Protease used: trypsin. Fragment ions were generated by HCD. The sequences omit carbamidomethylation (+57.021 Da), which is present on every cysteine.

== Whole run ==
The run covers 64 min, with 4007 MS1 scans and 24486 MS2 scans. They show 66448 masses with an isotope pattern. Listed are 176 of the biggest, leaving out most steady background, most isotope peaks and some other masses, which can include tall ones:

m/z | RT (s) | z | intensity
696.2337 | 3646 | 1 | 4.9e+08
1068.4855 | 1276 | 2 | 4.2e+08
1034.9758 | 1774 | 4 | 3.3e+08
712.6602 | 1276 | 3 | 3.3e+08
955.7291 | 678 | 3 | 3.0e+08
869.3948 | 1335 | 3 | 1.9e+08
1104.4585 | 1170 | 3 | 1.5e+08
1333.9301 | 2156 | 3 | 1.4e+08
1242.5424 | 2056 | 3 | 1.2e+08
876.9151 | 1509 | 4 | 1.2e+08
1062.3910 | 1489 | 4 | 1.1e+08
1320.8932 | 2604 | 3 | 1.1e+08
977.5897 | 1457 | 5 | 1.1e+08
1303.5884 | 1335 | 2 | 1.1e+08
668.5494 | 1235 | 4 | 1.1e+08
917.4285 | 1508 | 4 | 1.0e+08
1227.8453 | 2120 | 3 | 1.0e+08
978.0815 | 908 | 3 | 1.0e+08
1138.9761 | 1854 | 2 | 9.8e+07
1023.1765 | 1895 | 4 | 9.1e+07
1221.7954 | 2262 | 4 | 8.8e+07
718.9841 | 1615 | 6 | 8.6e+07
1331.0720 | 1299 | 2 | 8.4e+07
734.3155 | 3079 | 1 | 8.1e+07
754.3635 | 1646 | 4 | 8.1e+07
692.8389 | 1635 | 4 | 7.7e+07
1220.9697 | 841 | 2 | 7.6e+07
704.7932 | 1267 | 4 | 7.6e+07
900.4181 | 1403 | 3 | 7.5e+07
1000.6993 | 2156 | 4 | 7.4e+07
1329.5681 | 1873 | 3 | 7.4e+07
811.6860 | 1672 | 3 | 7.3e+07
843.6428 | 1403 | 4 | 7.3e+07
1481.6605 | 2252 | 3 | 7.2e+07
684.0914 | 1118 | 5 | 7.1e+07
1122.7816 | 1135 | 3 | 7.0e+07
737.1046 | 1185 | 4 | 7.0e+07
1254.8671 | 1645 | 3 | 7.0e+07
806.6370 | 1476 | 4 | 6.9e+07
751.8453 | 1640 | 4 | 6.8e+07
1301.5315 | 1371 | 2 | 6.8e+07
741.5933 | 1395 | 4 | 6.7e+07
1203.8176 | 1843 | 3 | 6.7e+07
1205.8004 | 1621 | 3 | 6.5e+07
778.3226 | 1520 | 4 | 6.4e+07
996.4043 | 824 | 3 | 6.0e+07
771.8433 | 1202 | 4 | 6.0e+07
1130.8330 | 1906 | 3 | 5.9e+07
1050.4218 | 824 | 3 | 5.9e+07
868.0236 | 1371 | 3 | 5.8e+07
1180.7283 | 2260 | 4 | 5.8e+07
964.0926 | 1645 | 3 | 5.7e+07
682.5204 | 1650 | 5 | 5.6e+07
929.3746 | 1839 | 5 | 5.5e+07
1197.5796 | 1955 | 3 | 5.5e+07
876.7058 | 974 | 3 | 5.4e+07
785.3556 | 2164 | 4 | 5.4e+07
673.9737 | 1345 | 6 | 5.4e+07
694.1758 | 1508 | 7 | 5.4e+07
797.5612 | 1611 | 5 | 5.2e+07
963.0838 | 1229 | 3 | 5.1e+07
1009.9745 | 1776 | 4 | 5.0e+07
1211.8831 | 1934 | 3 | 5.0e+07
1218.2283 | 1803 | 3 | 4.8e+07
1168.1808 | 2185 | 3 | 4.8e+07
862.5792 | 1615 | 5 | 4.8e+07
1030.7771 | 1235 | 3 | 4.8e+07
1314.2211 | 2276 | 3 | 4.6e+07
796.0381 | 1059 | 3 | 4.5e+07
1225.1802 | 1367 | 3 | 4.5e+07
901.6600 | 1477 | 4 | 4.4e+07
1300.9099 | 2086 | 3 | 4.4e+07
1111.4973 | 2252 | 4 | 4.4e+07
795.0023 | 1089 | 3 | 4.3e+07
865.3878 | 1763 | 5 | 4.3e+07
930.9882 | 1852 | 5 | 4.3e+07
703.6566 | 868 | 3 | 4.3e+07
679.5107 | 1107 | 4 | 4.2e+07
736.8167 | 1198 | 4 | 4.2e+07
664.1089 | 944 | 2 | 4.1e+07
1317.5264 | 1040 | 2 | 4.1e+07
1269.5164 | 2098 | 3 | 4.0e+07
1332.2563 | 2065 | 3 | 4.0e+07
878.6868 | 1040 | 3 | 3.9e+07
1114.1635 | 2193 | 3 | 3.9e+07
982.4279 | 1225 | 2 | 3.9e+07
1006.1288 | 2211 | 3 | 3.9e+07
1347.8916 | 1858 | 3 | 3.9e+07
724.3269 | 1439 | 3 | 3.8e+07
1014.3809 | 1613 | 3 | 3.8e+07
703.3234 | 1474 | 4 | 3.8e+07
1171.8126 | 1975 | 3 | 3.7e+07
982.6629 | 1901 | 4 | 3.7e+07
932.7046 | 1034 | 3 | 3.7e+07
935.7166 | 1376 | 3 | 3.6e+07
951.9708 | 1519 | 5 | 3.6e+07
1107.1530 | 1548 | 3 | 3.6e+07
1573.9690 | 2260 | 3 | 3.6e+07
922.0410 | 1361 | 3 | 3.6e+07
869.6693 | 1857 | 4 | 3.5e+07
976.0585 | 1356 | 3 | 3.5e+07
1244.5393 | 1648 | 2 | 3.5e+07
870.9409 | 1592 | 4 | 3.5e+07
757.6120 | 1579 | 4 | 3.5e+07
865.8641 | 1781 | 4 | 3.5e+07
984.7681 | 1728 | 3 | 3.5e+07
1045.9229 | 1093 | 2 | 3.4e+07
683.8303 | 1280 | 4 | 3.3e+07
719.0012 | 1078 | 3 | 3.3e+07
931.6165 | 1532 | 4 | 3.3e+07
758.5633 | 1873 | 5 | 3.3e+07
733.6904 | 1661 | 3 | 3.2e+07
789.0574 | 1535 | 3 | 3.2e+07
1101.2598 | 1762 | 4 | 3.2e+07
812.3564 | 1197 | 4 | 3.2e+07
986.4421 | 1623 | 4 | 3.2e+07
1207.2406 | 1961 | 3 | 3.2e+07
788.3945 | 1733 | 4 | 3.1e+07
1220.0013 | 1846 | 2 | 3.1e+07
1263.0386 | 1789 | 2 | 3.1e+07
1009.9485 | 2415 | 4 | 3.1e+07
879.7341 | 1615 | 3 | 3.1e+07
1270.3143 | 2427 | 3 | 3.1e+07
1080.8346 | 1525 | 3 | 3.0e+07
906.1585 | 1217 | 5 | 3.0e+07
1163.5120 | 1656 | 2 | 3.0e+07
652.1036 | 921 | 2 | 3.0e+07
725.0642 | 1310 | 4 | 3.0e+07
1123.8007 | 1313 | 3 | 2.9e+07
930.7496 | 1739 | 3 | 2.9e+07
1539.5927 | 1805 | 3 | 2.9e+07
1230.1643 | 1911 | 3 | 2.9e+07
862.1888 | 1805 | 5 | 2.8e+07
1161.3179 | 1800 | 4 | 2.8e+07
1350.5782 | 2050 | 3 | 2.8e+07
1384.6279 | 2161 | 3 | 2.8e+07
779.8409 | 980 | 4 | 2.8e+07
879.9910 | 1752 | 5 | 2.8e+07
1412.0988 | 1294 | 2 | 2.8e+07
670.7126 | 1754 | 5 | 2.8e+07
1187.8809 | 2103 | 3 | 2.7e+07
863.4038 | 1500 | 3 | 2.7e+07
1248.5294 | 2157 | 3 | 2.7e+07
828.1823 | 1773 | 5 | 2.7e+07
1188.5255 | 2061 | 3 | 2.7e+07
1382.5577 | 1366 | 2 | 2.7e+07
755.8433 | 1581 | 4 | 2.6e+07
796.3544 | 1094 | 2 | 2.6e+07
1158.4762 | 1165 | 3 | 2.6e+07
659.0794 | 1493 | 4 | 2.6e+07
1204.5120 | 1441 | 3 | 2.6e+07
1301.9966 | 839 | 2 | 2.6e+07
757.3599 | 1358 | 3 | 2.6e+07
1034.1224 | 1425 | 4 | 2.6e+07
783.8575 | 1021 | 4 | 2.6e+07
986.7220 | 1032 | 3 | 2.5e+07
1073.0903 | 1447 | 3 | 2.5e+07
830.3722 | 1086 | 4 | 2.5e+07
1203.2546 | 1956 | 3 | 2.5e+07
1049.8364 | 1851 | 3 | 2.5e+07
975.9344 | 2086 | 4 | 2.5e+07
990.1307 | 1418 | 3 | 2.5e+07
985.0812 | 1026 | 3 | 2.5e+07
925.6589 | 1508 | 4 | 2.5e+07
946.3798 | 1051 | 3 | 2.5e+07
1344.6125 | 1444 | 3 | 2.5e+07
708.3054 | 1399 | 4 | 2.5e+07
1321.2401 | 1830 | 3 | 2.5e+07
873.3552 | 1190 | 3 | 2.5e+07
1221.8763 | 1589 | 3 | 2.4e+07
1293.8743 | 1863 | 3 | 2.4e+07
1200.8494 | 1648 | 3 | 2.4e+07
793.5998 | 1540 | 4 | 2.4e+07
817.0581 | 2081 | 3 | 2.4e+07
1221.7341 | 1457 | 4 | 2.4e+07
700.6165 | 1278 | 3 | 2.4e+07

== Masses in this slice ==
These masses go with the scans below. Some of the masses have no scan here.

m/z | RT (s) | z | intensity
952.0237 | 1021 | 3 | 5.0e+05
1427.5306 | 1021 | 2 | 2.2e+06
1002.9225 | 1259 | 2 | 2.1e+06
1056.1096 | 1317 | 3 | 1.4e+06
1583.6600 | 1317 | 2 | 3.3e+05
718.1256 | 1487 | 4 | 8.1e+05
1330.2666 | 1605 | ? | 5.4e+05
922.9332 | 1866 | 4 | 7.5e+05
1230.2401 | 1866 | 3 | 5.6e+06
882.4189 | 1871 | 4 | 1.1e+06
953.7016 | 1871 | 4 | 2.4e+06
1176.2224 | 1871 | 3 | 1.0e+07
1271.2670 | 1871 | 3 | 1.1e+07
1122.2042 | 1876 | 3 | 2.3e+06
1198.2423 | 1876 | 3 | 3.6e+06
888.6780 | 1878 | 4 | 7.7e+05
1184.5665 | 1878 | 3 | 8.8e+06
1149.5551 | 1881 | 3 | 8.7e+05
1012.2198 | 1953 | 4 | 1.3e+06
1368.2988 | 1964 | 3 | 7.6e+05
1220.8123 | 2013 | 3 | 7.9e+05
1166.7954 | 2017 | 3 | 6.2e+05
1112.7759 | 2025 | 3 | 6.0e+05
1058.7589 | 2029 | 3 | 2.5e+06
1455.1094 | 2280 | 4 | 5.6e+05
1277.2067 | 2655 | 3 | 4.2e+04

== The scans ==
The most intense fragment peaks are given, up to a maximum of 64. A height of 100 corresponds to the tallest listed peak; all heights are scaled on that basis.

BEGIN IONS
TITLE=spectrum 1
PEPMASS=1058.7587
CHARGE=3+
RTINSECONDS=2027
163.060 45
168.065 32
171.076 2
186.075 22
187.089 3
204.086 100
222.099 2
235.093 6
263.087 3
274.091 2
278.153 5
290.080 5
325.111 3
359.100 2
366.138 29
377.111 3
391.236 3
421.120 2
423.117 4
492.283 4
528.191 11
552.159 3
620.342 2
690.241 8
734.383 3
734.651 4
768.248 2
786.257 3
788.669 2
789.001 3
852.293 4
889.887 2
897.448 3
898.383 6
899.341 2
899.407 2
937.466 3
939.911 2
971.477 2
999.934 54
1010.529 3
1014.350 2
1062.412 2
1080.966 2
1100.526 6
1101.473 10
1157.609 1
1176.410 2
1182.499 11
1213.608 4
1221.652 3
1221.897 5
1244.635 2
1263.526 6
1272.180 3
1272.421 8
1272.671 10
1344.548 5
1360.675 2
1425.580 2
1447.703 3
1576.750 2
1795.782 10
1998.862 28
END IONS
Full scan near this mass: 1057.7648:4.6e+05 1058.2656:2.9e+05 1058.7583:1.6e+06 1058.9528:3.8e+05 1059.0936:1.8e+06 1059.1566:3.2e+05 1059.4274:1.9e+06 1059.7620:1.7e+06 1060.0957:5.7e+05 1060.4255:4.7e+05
Interpretation: MMCESFIYNQTLMK carrying about 1378 Da of N-glycan of unsettled composition [90%]
Fragment ions: 278.153 y2 +MK; 391.236 y3 +L; 492.283 y4 +T; 620.342 y5 +Q; 734.383 y6 +N; 897.448 y7 +Y; 1010.529 y8 +I; 1244.635 y10 +SF; 263.087 b2 +MM; 423.117 b3 +C; 552.159 b4 +E; 786.257 b6 +SF; 899.341 b7 +I; 1062.412 b8 +Y; 768.248 b6-H2O; 235.093 a2; 168.065 oxonium HexNAc-2H2O; 186.075 oxonium HexNAc-H2O; 204.086 oxonium HexNAc; 366.138 oxonium HexHexNAc; 528.191 oxonium Hex2HexNAc; 734.651 Y2^3; 788.669 Y3^3; 999.934 Y1^2; 1101.473 Y2^2; 1182.499 Y3^2; 1263.526 Y4^2; 1344.548 Y5^2; 1795.782 Y0; 1998.862 Y1; 290.080 internal-CE; 359.100 internal-CES-H2O; 377.111 internal-CES; 421.120 internal-MCE; 789.001 Y3^3 isotope

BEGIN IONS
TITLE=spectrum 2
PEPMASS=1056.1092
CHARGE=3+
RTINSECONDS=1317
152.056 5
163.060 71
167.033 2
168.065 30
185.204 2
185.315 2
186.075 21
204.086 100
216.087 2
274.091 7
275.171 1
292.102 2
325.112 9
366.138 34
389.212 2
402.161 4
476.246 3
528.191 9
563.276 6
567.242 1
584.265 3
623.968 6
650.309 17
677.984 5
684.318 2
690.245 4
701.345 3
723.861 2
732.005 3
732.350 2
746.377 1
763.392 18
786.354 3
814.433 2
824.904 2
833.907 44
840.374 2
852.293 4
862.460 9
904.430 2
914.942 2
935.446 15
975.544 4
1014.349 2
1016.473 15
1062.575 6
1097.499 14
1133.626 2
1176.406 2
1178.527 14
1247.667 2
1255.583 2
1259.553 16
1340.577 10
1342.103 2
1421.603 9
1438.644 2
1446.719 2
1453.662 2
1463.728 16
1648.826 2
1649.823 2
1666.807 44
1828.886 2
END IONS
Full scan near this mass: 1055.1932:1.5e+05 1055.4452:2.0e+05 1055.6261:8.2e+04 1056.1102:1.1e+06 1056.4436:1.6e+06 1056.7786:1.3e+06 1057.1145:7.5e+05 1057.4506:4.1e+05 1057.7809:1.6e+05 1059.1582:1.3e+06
Interpretation: SENASLVLSSSNQK plus an N-glycan near 1703 Da; its composition is open [90%]
Fragment ions: 275.171 y2 +QK; 389.212 y3 +N; 476.246 y4 +S; 563.276 y5 +S; 650.309 y6 +S; 763.392 y7 +L; 862.460 y8 +V; 975.544 y9 +L; 1062.575 y10 +S; 402.161 b4; 701.345 b7 +SLV; 814.433 b8 +L; 584.265 b6-H2O; 684.318 b7-NH3; 168.065 oxonium HexNAc-2H2O; 186.075 oxonium HexNAc-H2O; 204.086 oxonium HexNAc; 366.138 oxonium HexHexNAc; 528.191 oxonium Hex2HexNAc; 623.968 Y2^3; 677.984 Y3^3; 732.005 Y4^3; 833.907 Y1^2; 935.446 Y2^2; 1016.473 Y3^2; 1097.499 Y4^2; 1178.527 Y5^2; 1463.728 Y0; 1666.807 Y1

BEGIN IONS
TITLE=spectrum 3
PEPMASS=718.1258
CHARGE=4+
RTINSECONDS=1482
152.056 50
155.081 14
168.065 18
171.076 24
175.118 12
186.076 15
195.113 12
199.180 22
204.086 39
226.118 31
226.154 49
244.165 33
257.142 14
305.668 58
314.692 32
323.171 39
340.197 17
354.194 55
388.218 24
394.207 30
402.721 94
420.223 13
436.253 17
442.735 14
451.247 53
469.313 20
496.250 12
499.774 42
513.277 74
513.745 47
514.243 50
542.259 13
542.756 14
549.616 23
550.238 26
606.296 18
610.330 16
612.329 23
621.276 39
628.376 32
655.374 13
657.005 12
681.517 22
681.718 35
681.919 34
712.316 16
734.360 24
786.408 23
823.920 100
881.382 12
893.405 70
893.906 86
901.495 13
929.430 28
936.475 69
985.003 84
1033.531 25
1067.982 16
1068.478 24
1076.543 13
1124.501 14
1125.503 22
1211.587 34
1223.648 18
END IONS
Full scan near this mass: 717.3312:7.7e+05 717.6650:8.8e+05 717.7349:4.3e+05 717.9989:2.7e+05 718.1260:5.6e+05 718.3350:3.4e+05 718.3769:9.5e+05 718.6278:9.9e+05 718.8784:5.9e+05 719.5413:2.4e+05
Interpretation: KQQQPPPPPPQPPQIPEGSADGEPKPK [90%]
Fragment ions: 244.165 y2 +PK; 469.313 y4 +PK; 655.374 y6 +GE; 1211.587 y12; 606.296 y12^2; 823.920 y16^2; 549.616 y16^3; 936.475 y18^2 +PQ; 985.003 y19^2 +P; 657.005 y19^3; 1033.531 y20^2 +P; 786.408 y23^3 +PPP; 513.277 b4; 257.142 b4^2; 610.330 b5 +P; 305.668 b5^2; 354.194 b6^2 +P; 402.721 b7^2 +P; 901.495 b8 +P; 451.247 b8^2; 499.774 b9^2 +P; 1223.648 b11 +PQ; 612.329 b11^2; 226.154 y2-H2O; 496.250 b4-NH3; 394.207 b7-NH3^2; 442.735 b8-NH3^2; 195.113 internal-PP; 226.118 internal-QP; 323.171 internal-QPP; 420.223 internal-QPPP; 436.253 internal-PPQI

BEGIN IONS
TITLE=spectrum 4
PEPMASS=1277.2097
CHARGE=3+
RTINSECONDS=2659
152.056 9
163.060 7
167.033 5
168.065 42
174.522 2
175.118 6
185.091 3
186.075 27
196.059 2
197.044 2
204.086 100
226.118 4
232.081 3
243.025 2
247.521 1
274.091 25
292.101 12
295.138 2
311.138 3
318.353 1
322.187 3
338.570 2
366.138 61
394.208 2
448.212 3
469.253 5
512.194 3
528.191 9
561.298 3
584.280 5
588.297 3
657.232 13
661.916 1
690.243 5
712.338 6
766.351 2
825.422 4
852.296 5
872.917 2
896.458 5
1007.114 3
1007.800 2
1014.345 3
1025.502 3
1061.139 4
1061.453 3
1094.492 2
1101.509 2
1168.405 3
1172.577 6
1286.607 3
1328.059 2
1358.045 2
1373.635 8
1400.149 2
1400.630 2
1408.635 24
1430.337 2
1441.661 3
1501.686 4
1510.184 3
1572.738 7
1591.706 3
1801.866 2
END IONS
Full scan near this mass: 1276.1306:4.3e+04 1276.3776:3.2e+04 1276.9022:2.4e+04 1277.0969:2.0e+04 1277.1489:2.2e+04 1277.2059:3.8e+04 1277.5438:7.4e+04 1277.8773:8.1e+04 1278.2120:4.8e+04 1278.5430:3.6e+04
Interpretation: FYATNDTEVAQSNFEALQDFFR, glycosylated (about 1216 Da of glycan, composition uncertain) [90%]
Fragment ions: 175.118 y1 +R; 322.187 y2 +F; 469.253 y3 +F; 584.280 y4 +D; 712.338 y5 +Q; 825.422 y6 +L; 896.458 y7 +A; 1025.502 y8 +E; 1172.577 y9 +F; 1286.607 y10 +N; 1373.635 y11 +S; 1572.738 y13 +AQ; 311.138 b2 +FY; 168.065 oxonium HexNAc-2H2O; 186.075 oxonium HexNAc-H2O; 204.086 oxonium HexNAc; 366.138 oxonium HexHexNAc; 528.191 oxonium Hex2HexNAc; 1007.114 Y2^3; 1061.139 Y3^3; 1408.635 Y1^2; 1510.184 Y2^2

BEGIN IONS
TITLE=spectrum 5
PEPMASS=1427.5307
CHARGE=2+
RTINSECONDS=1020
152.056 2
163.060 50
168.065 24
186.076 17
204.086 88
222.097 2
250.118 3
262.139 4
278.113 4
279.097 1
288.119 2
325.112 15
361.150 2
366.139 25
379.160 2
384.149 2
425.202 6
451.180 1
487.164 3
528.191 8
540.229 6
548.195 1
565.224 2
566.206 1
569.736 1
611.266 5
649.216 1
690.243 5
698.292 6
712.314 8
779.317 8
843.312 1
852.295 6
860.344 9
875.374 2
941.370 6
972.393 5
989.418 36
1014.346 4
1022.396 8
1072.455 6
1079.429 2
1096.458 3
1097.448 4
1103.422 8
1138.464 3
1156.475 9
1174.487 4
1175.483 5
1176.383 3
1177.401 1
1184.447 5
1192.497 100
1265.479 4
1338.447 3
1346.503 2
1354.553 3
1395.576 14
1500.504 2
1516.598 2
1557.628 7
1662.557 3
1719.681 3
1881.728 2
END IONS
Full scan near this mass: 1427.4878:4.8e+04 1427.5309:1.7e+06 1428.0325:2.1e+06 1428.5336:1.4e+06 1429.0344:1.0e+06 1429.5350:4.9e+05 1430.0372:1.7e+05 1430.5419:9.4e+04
Interpretation: N[Glycan:HexNAc2Hex9]YTADYDK [90%]
Fragment ions: 262.139 y2 +DK; 425.202 y3 +Y; 540.229 y4 +D; 611.266 y5 +A; 712.314 y6 +T; 875.374 y7 +Y; 278.113 b2 +NY; 379.160 b3 +T; 565.224 b5 +AD; 843.312 b7 +YD; 361.150 b3-H2O; 548.195 b5-NH3; 250.118 a2; 168.065 oxonium HexNAc-2H2O; 186.076 oxonium HexNAc-H2O; 204.086 oxonium HexNAc; 366.139 oxonium HexHexNAc; 528.191 oxonium Hex2HexNAc; 698.292 Y2^2; 779.317 Y3^2; 860.344 Y4^2; 941.370 Y5^2; 989.418 Y0; 1192.497 Y1; 1395.576 Y2; 1557.628 Y3; 1719.681 Y4; 1881.728 Y5; 279.097 internal-DY; 288.119 internal-TAD; 451.180 internal-YTAD

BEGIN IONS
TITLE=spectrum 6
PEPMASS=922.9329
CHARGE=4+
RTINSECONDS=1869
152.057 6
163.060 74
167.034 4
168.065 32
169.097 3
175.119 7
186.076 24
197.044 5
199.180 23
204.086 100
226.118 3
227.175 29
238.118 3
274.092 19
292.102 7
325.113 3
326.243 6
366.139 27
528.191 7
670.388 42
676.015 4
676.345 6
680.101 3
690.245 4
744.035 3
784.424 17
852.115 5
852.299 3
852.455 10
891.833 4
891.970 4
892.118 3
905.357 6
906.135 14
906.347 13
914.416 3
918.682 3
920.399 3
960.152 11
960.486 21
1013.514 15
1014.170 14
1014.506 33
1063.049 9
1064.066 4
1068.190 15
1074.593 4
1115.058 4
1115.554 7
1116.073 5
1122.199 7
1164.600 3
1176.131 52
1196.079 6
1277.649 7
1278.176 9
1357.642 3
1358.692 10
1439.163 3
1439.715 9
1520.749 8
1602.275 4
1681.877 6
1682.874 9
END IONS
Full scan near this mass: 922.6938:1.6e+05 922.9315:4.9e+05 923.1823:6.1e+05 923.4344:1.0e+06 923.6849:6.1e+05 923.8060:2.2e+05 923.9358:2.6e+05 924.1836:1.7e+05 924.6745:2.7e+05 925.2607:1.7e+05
Interpretation: IIVPLNNRENISDPTSPLR, glycosylated (about 1541 Da of glycan, composition uncertain) [90%]
Fragment ions: 175.119 y1 +R; 670.388 y6; 227.175 b2 +II; 326.243 b3 +V; 199.180 a2; 168.065 oxonium HexNAc-2H2O; 186.076 oxonium HexNAc-H2O; 204.086 oxonium HexNAc; 366.139 oxonium HexHexNAc; 528.191 oxonium Hex2HexNAc; 784.424 Y1^3; 852.115 Y2^3; 906.135 Y3^3; 960.152 Y4^3; 1014.170 Y5^3; 1074.593 Y0^2; 1176.131 Y1^2; 1277.649 Y2^2; 1358.692 Y3^2; 1439.715 Y4^2; 1520.749 Y5^2; 852.455 Y2^3 isotope; 960.486 Y4^3 isotope; 1014.506 Y5^3 isotope

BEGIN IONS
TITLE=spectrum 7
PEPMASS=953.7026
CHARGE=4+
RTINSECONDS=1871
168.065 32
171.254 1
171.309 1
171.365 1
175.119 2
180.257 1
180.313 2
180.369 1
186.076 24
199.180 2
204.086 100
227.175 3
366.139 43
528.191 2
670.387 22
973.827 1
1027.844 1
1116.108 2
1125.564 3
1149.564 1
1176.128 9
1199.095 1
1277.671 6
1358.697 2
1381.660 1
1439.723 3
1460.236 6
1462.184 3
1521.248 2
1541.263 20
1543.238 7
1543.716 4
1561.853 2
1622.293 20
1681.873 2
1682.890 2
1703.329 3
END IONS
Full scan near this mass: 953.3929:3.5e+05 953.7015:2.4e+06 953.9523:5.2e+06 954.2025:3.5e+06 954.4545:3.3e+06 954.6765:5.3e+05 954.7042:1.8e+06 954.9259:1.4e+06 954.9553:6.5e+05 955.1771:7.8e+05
Interpretation: unknown

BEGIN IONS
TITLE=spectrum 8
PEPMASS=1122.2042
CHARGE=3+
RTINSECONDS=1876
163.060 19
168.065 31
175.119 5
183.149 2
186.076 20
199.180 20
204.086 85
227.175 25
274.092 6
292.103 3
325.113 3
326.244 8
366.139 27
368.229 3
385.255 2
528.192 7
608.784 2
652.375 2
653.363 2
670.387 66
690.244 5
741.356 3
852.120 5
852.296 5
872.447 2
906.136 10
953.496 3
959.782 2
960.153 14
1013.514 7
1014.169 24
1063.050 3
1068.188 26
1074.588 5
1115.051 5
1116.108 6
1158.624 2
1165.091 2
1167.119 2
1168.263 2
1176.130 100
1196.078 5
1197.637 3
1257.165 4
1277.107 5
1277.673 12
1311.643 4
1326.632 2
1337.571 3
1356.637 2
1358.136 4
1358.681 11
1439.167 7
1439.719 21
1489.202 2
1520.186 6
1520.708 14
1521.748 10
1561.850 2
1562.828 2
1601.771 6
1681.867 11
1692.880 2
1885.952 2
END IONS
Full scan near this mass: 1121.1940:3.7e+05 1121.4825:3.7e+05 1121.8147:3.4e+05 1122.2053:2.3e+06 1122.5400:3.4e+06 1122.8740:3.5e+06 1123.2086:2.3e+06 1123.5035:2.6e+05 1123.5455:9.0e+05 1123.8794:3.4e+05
Interpretation: IIVPLNNRENISDPTSPLR carrying about 1216 Da of N-glycan of unsettled composition [90%]
Fragment ions: 175.119 y1 +R; 385.255 y3 +PL; 670.387 y6 +PTS; 872.447 y8 +SD; 227.175 b2 +II; 326.244 b3 +V; 368.229 y3-NH3; 652.375 y6-H2O; 653.363 y6-NH3; 199.180 a2; 168.065 oxonium HexNAc-2H2O; 186.076 oxonium HexNAc-H2O; 204.086 oxonium HexNAc; 366.139 oxonium HexHexNAc; 528.192 oxonium Hex2HexNAc; 852.120 Y2^3; 906.136 Y3^3; 960.153 Y4^3; 1014.169 Y5^3; 1074.588 Y0^2; 1176.130 Y1^2; 1277.673 Y2^2; 1439.719 Y4^2

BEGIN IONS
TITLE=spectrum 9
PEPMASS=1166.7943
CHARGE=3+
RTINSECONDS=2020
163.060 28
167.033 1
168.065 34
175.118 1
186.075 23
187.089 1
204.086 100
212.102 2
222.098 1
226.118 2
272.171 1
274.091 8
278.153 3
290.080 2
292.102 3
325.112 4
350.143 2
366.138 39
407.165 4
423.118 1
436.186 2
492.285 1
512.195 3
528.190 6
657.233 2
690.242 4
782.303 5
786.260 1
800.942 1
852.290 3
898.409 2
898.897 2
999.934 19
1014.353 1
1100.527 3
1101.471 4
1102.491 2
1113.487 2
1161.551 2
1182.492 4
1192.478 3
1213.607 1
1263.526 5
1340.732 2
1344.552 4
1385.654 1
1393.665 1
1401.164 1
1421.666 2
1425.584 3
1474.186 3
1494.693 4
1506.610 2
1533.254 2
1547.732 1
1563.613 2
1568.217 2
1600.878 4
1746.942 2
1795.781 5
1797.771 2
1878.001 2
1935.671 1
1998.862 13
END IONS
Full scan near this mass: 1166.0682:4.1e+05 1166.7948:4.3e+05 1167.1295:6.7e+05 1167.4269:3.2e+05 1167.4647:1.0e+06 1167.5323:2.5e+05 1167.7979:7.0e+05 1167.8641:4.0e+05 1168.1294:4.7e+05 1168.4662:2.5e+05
Interpretation: MMCESFIYNQTLMK, glycosylated (about 1703 Da of glycan, composition uncertain) [90%]
Fragment ions: 278.153 y2 +MK; 492.285 y4 +TL; 423.118 b3 +MMC; 786.260 b6 +ESF; 168.065 oxonium HexNAc-2H2O; 186.075 oxonium HexNAc-H2O; 204.086 oxonium HexNAc; 366.138 oxonium HexHexNAc; 528.190 oxonium Hex2HexNAc; 898.409 Y0^2; 999.934 Y1^2; 1101.471 Y2^2; 1182.492 Y3^2; 1263.526 Y4^2; 1344.552 Y5^2; 1795.781 Y0; 1998.862 Y1; 290.080 internal-CE

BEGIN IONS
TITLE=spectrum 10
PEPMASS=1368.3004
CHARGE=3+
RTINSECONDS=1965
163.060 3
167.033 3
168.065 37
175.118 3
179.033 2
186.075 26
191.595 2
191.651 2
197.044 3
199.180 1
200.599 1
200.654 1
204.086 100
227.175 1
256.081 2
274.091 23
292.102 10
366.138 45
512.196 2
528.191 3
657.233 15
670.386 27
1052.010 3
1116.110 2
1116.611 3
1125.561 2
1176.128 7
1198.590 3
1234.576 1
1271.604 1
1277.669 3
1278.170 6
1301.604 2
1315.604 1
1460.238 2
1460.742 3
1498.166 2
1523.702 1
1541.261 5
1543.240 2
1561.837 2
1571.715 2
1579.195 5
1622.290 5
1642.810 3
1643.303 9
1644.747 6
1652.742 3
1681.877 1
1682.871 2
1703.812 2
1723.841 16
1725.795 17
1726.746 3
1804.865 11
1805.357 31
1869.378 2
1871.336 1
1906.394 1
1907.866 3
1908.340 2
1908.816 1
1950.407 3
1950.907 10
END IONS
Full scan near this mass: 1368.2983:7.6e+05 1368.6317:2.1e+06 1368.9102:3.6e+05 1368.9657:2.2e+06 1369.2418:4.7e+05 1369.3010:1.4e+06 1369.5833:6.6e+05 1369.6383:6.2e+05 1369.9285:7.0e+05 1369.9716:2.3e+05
Interpretation: unassigned

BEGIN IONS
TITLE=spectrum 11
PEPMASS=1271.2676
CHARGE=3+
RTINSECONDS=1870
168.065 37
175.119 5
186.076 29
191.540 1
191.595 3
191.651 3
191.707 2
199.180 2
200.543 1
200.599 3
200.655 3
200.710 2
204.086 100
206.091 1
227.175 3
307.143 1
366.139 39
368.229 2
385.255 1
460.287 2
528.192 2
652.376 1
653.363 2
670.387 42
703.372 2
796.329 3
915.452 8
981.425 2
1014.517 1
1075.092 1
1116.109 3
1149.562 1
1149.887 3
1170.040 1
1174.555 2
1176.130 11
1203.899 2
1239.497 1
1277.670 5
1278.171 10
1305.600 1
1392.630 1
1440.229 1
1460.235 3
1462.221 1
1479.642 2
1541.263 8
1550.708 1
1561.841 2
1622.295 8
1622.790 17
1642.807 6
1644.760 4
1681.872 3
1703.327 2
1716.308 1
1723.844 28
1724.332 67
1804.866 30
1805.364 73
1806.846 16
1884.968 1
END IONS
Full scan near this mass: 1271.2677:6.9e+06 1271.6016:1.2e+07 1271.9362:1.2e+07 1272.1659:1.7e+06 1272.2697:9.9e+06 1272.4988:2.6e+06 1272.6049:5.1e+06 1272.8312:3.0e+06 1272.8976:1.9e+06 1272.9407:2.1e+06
Interpretation: IIVPLNNREN[Glycan:HexNAc5Hex4]ISDPTSPLR [90%]
Fragment ions: 175.119 y1 +R; 385.255 y3 +PL; 670.387 y6 +PTS; 227.175 b2 +II; 368.229 y3-NH3; 652.376 y6-H2O; 653.363 y6-NH3; 199.180 a2; 168.065 oxonium HexNAc-2H2O; 186.076 oxonium HexNAc-H2O; 204.086 oxonium HexNAc; 366.139 oxonium HexHexNAc; 528.192 oxonium Hex2HexNAc; 1176.130 Y1^2; 1277.670 Y2^2; 1278.171 Y2^2 isotope

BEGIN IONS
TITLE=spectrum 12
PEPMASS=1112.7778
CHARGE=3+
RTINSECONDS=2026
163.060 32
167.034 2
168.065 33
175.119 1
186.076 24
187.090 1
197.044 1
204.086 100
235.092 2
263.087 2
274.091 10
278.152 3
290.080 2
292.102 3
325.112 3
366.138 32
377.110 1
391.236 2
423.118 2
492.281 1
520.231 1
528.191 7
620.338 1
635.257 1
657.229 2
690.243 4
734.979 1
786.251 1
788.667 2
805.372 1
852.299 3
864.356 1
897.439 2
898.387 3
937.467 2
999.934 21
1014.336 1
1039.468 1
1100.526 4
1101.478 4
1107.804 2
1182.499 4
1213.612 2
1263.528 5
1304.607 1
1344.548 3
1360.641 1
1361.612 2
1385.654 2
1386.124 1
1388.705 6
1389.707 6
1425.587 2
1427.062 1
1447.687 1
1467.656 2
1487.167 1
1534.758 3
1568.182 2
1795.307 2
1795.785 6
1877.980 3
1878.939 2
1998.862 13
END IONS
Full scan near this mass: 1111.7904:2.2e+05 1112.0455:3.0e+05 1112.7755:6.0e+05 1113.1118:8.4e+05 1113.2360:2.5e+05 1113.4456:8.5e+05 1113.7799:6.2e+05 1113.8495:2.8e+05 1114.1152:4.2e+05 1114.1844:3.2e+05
Interpretation: MMCESFIYNQTLMK carrying about 1541 Da of N-glycan of unsettled composition [90%]
Fragment ions: 278.152 y2 +MK; 391.236 y3 +L; 492.281 y4 +T; 620.338 y5 +Q; 897.439 y7 +YN; 263.087 b2 +MM; 423.118 b3 +C; 786.251 b6 +ESF; 235.092 a2; 168.065 oxonium HexNAc-2H2O; 186.076 oxonium HexNAc-H2O; 204.086 oxonium HexNAc; 366.138 oxonium HexHexNAc; 528.191 oxonium Hex2HexNAc; 788.667 Y3^3; 898.387 Y0^2; 999.934 Y1^2; 1101.478 Y2^2; 1182.499 Y3^2; 1263.528 Y4^2; 1344.548 Y5^2; 1795.785 Y0; 1998.862 Y1; 290.080 internal-CE; 377.110 internal-CES

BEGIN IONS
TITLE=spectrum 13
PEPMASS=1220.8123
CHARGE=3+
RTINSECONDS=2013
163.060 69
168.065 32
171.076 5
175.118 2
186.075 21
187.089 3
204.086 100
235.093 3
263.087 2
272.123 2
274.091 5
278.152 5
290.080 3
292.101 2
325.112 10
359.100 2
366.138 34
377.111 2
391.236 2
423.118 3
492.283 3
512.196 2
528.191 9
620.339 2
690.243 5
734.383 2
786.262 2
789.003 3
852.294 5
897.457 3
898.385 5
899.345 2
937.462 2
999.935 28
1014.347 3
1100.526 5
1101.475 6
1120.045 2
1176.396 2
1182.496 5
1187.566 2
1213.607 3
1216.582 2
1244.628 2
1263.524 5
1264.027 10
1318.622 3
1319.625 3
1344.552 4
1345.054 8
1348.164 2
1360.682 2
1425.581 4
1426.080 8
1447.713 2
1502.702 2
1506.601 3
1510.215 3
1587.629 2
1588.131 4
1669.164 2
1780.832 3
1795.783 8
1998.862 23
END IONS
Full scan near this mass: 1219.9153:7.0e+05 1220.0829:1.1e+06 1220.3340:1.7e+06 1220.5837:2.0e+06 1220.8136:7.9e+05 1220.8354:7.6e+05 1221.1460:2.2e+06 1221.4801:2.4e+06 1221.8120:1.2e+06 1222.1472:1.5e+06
Interpretation: MMCESFIYNQTLMK with an N-glycan of about 1865 Da, composition not settled [90%]
Fragment ions: 278.152 y2 +MK; 391.236 y3 +L; 492.283 y4 +T; 620.339 y5 +Q; 734.383 y6 +N; 1244.628 y10; 263.087 b2 +MM; 423.118 b3 +C; 786.262 b6 +ESF; 899.345 b7 +I; 235.093 a2; 168.065 oxonium HexNAc-2H2O; 186.075 oxonium HexNAc-H2O; 204.086 oxonium HexNAc; 366.138 oxonium HexHexNAc; 528.191 oxonium Hex2HexNAc; 999.935 Y1^2; 1101.475 Y2^2; 1182.496 Y3^2; 1263.524 Y4^2; 1344.552 Y5^2; 1795.783 Y0; 1998.862 Y1; 290.080 internal-CE; 359.100 internal-CES-H2O; 377.111 internal-CES; 1264.027 Y4^2 isotope; 1345.054 Y5^2 isotope

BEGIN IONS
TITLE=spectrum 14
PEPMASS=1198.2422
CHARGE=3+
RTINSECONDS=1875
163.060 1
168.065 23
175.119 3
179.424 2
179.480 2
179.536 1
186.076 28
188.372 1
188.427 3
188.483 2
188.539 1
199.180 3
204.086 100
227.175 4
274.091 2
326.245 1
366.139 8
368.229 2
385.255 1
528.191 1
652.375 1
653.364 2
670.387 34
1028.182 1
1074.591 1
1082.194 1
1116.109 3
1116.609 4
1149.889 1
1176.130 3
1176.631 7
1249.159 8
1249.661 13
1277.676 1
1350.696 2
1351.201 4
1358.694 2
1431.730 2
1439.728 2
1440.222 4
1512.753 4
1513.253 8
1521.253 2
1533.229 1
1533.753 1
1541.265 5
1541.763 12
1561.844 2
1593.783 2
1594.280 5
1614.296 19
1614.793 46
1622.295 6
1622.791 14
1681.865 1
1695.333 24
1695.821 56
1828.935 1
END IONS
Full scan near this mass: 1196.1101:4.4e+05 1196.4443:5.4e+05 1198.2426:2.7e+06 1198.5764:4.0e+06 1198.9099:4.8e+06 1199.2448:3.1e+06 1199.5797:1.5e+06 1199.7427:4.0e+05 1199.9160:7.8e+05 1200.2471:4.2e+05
Interpretation: IIVPLNNREN[Glycan:HexNAc4Hex3Fuc1]ISDPTSPLR [90%]
Fragment ions: 175.119 y1 +R; 385.255 y3 +PL; 670.387 y6 +PTS; 227.175 b2 +II; 326.245 b3 +V; 368.229 y3-NH3; 652.375 y6-H2O; 653.364 y6-NH3; 199.180 a2; 168.065 oxonium HexNAc-2H2O; 186.076 oxonium HexNAc-H2O; 204.086 oxonium HexNAc; 366.139 oxonium HexHexNAc; 528.191 oxonium Hex2HexNAc; 1074.591 Y0^2; 1176.130 Y1^2; 1249.159 Y1+Fuc^2; 1277.676 Y2^2; 1350.696 Y2+Fuc^2; 1358.694 Y3^2; 1439.728 Y4^2; 1176.631 Y1^2 isotope; 1249.661 Y1+Fuc^2 isotope; 1351.201 Y2+Fuc^2 isotope; 1440.222 Y4^2 isotope

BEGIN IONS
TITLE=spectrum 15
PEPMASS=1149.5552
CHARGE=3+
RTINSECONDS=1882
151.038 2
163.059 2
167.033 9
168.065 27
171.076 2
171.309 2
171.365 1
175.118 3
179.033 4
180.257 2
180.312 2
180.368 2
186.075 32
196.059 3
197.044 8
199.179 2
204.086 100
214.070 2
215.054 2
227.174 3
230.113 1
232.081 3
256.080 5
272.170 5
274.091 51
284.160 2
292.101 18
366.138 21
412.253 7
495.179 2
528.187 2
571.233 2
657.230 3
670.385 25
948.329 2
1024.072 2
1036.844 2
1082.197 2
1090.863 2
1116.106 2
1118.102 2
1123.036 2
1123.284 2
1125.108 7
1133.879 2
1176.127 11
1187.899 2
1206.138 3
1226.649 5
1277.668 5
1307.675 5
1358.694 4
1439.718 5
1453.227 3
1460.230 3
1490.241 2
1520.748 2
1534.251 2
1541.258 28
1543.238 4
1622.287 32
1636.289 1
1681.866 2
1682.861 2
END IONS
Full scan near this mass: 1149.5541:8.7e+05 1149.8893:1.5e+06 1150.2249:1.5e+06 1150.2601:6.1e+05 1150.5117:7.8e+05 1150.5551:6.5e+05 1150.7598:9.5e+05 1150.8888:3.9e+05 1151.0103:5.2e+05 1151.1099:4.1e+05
Interpretation: not identified

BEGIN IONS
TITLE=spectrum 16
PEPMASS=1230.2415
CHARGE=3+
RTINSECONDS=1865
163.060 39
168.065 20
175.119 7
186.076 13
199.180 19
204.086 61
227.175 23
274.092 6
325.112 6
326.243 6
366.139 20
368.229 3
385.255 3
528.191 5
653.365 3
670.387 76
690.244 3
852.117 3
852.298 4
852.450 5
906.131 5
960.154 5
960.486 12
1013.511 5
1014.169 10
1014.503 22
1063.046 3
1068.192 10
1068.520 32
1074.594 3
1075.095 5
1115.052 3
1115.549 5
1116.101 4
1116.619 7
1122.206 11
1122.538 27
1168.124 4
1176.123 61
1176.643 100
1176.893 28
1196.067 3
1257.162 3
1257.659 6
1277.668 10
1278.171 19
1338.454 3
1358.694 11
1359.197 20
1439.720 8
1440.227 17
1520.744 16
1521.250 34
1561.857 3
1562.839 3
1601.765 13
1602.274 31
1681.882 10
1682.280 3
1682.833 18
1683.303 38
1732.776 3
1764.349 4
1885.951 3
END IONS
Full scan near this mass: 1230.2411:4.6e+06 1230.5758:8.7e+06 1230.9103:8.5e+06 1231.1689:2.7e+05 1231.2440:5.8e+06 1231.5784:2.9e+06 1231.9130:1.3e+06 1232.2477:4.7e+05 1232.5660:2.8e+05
Interpretation: IIVPLNNRENISDPTSPLR, glycosylated (about 1541 Da of glycan, composition uncertain) [90%]
Fragment ions: 175.119 y1 +R; 385.255 y3 +PL; 670.387 y6 +PTS; 227.175 b2 +II; 326.243 b3 +V; 368.229 y3-NH3; 653.365 y6-NH3; 199.180 a2; 168.065 oxonium HexNAc-2H2O; 186.076 oxonium HexNAc-H2O; 204.086 oxonium HexNAc; 366.139 oxonium HexHexNAc; 528.191 oxonium Hex2HexNAc; 852.117 Y2^3; 906.131 Y3^3; 960.154 Y4^3; 1014.169 Y5^3; 1074.594 Y0^2; 1176.123 Y1^2; 1277.668 Y2^2; 1358.694 Y3^2; 1439.720 Y4^2; 1520.744 Y5^2; 852.450 Y2^3 isotope; 960.486 Y4^3 isotope; 1014.503 Y5^3 isotope; 1075.095 Y0^2 isotope; 1278.171 Y2^2 isotope; 1359.197 Y3^2 isotope; 1440.227 Y4^2 isotope; 1521.250 Y5^2 isotope

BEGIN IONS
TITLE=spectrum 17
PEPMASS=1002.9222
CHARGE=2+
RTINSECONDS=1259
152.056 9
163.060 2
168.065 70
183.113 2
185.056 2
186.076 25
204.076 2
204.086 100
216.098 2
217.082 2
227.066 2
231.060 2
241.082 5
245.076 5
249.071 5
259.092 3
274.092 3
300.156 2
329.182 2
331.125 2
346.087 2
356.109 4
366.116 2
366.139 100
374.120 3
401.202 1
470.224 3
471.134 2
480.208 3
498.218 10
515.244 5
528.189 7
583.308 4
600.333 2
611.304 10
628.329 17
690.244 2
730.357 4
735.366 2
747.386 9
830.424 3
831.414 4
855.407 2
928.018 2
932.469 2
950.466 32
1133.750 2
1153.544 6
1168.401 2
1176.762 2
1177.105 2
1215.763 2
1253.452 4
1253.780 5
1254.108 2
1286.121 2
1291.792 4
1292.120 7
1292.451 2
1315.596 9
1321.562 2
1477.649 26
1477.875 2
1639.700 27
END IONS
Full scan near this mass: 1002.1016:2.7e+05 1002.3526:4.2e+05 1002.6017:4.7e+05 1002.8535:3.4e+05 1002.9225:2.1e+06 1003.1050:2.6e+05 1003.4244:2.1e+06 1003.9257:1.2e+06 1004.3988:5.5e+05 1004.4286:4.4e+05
Interpretation: LASEN[Glycan:HexNAc2Hex4]ASMK [90%]
Fragment ions: 401.202 b4; 515.244 b5 +N; 498.218 b5-NH3; 168.065 oxonium HexNAc-2H2O; 186.076 oxonium HexNAc-H2O; 204.086 oxonium HexNAc; 366.139 oxonium HexHexNAc; 528.189 oxonium Hex2HexNAc; 950.466 Y0; 1153.544 Y1; 217.082 internal-SE; 331.125 internal-SEN

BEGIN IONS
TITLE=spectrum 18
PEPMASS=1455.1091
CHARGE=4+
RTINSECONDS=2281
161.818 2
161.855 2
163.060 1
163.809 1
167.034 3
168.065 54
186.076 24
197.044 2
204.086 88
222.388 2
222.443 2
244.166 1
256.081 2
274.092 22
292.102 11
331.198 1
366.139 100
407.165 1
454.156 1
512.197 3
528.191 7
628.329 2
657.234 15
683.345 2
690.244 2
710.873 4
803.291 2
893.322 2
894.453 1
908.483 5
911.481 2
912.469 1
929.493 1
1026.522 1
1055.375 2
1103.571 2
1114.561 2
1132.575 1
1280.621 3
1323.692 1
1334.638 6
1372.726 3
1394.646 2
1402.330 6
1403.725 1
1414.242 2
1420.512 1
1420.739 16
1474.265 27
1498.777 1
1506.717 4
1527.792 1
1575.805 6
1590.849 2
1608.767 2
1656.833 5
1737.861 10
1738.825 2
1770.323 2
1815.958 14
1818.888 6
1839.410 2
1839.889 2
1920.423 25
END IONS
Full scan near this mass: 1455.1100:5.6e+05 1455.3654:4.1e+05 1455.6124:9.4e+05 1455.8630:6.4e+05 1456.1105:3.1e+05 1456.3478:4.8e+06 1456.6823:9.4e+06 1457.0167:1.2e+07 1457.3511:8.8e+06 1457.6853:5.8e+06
Interpretation: unknown

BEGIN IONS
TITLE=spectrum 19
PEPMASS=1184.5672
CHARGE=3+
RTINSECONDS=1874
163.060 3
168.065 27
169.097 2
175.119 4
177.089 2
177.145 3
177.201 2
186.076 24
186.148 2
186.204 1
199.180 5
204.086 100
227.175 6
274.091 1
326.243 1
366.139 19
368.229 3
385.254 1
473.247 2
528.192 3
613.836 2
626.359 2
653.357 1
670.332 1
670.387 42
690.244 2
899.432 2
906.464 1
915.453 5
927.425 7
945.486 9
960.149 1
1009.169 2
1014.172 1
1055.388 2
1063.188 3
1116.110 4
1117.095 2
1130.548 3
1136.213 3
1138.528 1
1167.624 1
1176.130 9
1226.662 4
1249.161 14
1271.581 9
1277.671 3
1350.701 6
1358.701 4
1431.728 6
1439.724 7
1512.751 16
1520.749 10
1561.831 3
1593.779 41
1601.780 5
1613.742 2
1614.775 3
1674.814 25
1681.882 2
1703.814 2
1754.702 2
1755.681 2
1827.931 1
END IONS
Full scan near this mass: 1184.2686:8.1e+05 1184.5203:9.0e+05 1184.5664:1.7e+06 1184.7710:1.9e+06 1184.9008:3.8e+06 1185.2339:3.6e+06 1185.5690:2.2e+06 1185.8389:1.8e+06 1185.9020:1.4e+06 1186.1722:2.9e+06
Interpretation: IIVPLNNREN[Glycan:HexNAc3Hex4Fuc1]ISDPTSPLR [90%]
Fragment ions: 175.119 y1 +R; 385.254 y3 +PL; 670.387 y6 +PTS; 227.175 b2 +II; 326.243 b3 +V; 368.229 y3-NH3; 653.357 y6-NH3; 199.180 a2; 168.065 oxonium HexNAc-2H2O; 186.076 oxonium HexNAc-H2O; 204.086 oxonium HexNAc; 366.139 oxonium HexHexNAc; 528.192 oxonium Hex2HexNAc; 960.149 Y4^3; 1014.172 Y5^3; 1176.130 Y1^2; 1249.161 Y1+Fuc^2; 1277.671 Y2^2; 1350.701 Y2+Fuc^2; 1358.701 Y3^2; 1439.724 Y4^2; 1520.749 Y5^2

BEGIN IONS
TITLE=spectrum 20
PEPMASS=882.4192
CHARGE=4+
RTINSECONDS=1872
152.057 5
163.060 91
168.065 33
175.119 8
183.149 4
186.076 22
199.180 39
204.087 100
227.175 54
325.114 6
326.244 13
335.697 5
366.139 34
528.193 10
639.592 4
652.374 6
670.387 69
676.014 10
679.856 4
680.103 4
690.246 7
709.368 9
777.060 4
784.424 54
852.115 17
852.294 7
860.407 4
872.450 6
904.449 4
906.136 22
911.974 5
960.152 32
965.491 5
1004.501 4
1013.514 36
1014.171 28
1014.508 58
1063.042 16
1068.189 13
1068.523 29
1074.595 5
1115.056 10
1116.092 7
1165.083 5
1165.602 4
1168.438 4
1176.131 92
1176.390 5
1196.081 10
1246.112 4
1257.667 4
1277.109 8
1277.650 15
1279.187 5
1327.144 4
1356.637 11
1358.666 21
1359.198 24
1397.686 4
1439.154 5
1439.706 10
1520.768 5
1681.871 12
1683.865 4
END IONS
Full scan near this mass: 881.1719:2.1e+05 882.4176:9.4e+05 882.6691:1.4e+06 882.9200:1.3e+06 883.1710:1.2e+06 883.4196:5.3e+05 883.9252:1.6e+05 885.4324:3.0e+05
Interpretation: IIVPLNNREN[Glycan:HexNAc2Hex6]ISDPTSPLR [90%]
Fragment ions: 175.119 y1 +R; 670.387 y6; 335.697 y6^2; 872.450 y8 +SD; 911.974 y16^2; 227.175 b2 +II; 326.244 b3 +V; 652.374 y6-H2O; 199.180 a2; 168.065 oxonium HexNAc-2H2O; 186.076 oxonium HexNAc-H2O; 204.087 oxonium HexNAc; 366.139 oxonium HexHexNAc; 528.193 oxonium Hex2HexNAc; 679.856 Y3^4; 784.424 Y1^3; 852.115 Y2^3; 906.136 Y3^3; 960.152 Y4^3; 1014.171 Y5^3; 1074.595 Y0^2; 1176.131 Y1^2; 680.103 Y3^4 isotope; 1014.508 Y5^3 isotope

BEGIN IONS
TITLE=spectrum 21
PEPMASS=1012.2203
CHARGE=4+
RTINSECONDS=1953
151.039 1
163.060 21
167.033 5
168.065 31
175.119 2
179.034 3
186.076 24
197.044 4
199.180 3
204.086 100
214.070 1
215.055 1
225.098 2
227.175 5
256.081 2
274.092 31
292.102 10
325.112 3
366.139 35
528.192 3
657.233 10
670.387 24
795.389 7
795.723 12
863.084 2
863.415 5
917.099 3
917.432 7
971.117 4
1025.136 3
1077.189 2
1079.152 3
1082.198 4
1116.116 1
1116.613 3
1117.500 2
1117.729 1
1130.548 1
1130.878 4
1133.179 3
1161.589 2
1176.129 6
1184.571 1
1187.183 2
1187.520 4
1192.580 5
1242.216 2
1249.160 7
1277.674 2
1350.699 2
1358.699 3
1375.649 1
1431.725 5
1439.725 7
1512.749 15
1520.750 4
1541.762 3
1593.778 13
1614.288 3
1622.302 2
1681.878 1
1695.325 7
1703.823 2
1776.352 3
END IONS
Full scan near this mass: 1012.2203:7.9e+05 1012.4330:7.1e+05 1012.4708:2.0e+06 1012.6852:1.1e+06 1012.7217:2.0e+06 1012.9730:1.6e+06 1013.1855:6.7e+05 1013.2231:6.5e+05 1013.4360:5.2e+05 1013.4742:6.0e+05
Interpretation: no confident match

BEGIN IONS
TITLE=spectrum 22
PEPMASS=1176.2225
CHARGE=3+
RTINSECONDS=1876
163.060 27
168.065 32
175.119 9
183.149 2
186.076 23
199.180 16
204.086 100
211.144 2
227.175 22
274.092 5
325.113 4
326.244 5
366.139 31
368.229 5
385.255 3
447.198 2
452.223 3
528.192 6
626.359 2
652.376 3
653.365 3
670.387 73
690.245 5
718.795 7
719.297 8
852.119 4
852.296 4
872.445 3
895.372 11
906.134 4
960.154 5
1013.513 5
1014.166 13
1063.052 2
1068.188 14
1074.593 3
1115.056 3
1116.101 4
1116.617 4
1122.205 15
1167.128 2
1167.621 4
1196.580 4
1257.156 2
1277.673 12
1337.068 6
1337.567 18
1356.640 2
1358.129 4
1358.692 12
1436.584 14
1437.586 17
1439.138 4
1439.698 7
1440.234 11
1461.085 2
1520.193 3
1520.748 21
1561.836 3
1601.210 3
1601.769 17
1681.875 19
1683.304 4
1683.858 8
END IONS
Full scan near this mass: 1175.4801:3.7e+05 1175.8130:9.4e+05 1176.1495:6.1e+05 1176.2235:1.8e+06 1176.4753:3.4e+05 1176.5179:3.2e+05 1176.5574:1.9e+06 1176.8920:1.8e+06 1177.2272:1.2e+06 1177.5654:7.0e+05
Interpretation: IIVPLNNREN[Glycan:HexNAc2Hex6]ISDPTSPLR [90%]
Fragment ions: 175.119 y1 +R; 385.255 y3 +PL; 670.387 y6 +PTS; 872.445 y8 +SD; 227.175 b2 +II; 326.244 b3 +V; 368.229 y3-NH3; 652.376 y6-H2O; 653.365 y6-NH3; 199.180 a2; 168.065 oxonium HexNAc-2H2O; 186.076 oxonium HexNAc-H2O; 204.086 oxonium HexNAc; 366.139 oxonium HexHexNAc; 528.192 oxonium Hex2HexNAc; 852.119 Y2^3; 906.134 Y3^3; 960.154 Y4^3; 1014.166 Y5^3; 1074.593 Y0^2; 1277.673 Y2^2; 1358.692 Y3^2; 1520.748 Y5^2; 183.149 internal-PL-CO; 211.144 internal-PL

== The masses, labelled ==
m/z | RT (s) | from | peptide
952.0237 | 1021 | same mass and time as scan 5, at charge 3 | N[Glycan:HexNAc2Hex9]YTADYDK
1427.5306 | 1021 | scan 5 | N[Glycan:HexNAc2Hex9]YTADYDK
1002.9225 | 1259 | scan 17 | LASEN[Glycan:HexNAc2Hex4]ASMK
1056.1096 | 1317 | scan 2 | SENASLVLSSSNQK plus an N-glycan near 1703 Da; its composition is open
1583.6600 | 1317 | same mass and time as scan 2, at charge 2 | SENASLVLSSSNQK with an N-glycan of about 1703 Da, composition not settled
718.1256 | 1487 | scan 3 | KQQQPPPPPPQPPQIPEGSADGEPKPK
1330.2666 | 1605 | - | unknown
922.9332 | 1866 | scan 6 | IIVPLNNRENISDPTSPLR plus an N-glycan near 1541 Da; its composition is open
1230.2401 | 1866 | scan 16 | IIVPLNNRENISDPTSPLR, glycosylated (about 1541 Da of glycan, composition uncertain)
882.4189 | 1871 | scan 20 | IIVPLNNREN[Glycan:HexNAc2Hex6]ISDPTSPLR
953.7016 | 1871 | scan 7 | unknown
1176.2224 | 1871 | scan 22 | IIVPLNNREN[Glycan:HexNAc2Hex6]ISDPTSPLR
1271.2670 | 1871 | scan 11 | IIVPLNNREN[Glycan:HexNAc5Hex4]ISDPTSPLR
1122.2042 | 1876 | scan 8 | IIVPLNNRENISDPTSPLR carrying about 1216 Da of N-glycan of unsettled composition
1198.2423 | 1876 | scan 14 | IIVPLNNREN[Glycan:HexNAc4Hex3Fuc1]ISDPTSPLR
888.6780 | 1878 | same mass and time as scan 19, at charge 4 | IIVPLNNREN[Glycan:HexNAc3Hex4Fuc1]ISDPTSPLR
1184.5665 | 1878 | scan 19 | IIVPLNNREN[Glycan:HexNAc3Hex4Fuc1]ISDPTSPLR
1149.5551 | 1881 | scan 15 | unknown
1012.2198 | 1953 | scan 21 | unknown
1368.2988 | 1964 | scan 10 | unknown
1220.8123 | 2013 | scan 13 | MMCESFIYNQTLMK carrying about 1865 Da of N-glycan of unsettled composition
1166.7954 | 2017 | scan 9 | MMCESFIYNQTLMK carrying about 1703 Da of N-glycan of unsettled composition
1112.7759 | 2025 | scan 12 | MMCESFIYNQTLMK plus an N-glycan near 1541 Da; its composition is open
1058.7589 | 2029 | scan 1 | MMCESFIYNQTLMK, glycosylated (about 1378 Da of glycan, composition uncertain)
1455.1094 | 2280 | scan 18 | unknown
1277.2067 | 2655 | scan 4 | FYATNDTEVAQSNFEALQDFFR plus an N-glycan near 1216 Da; its composition is open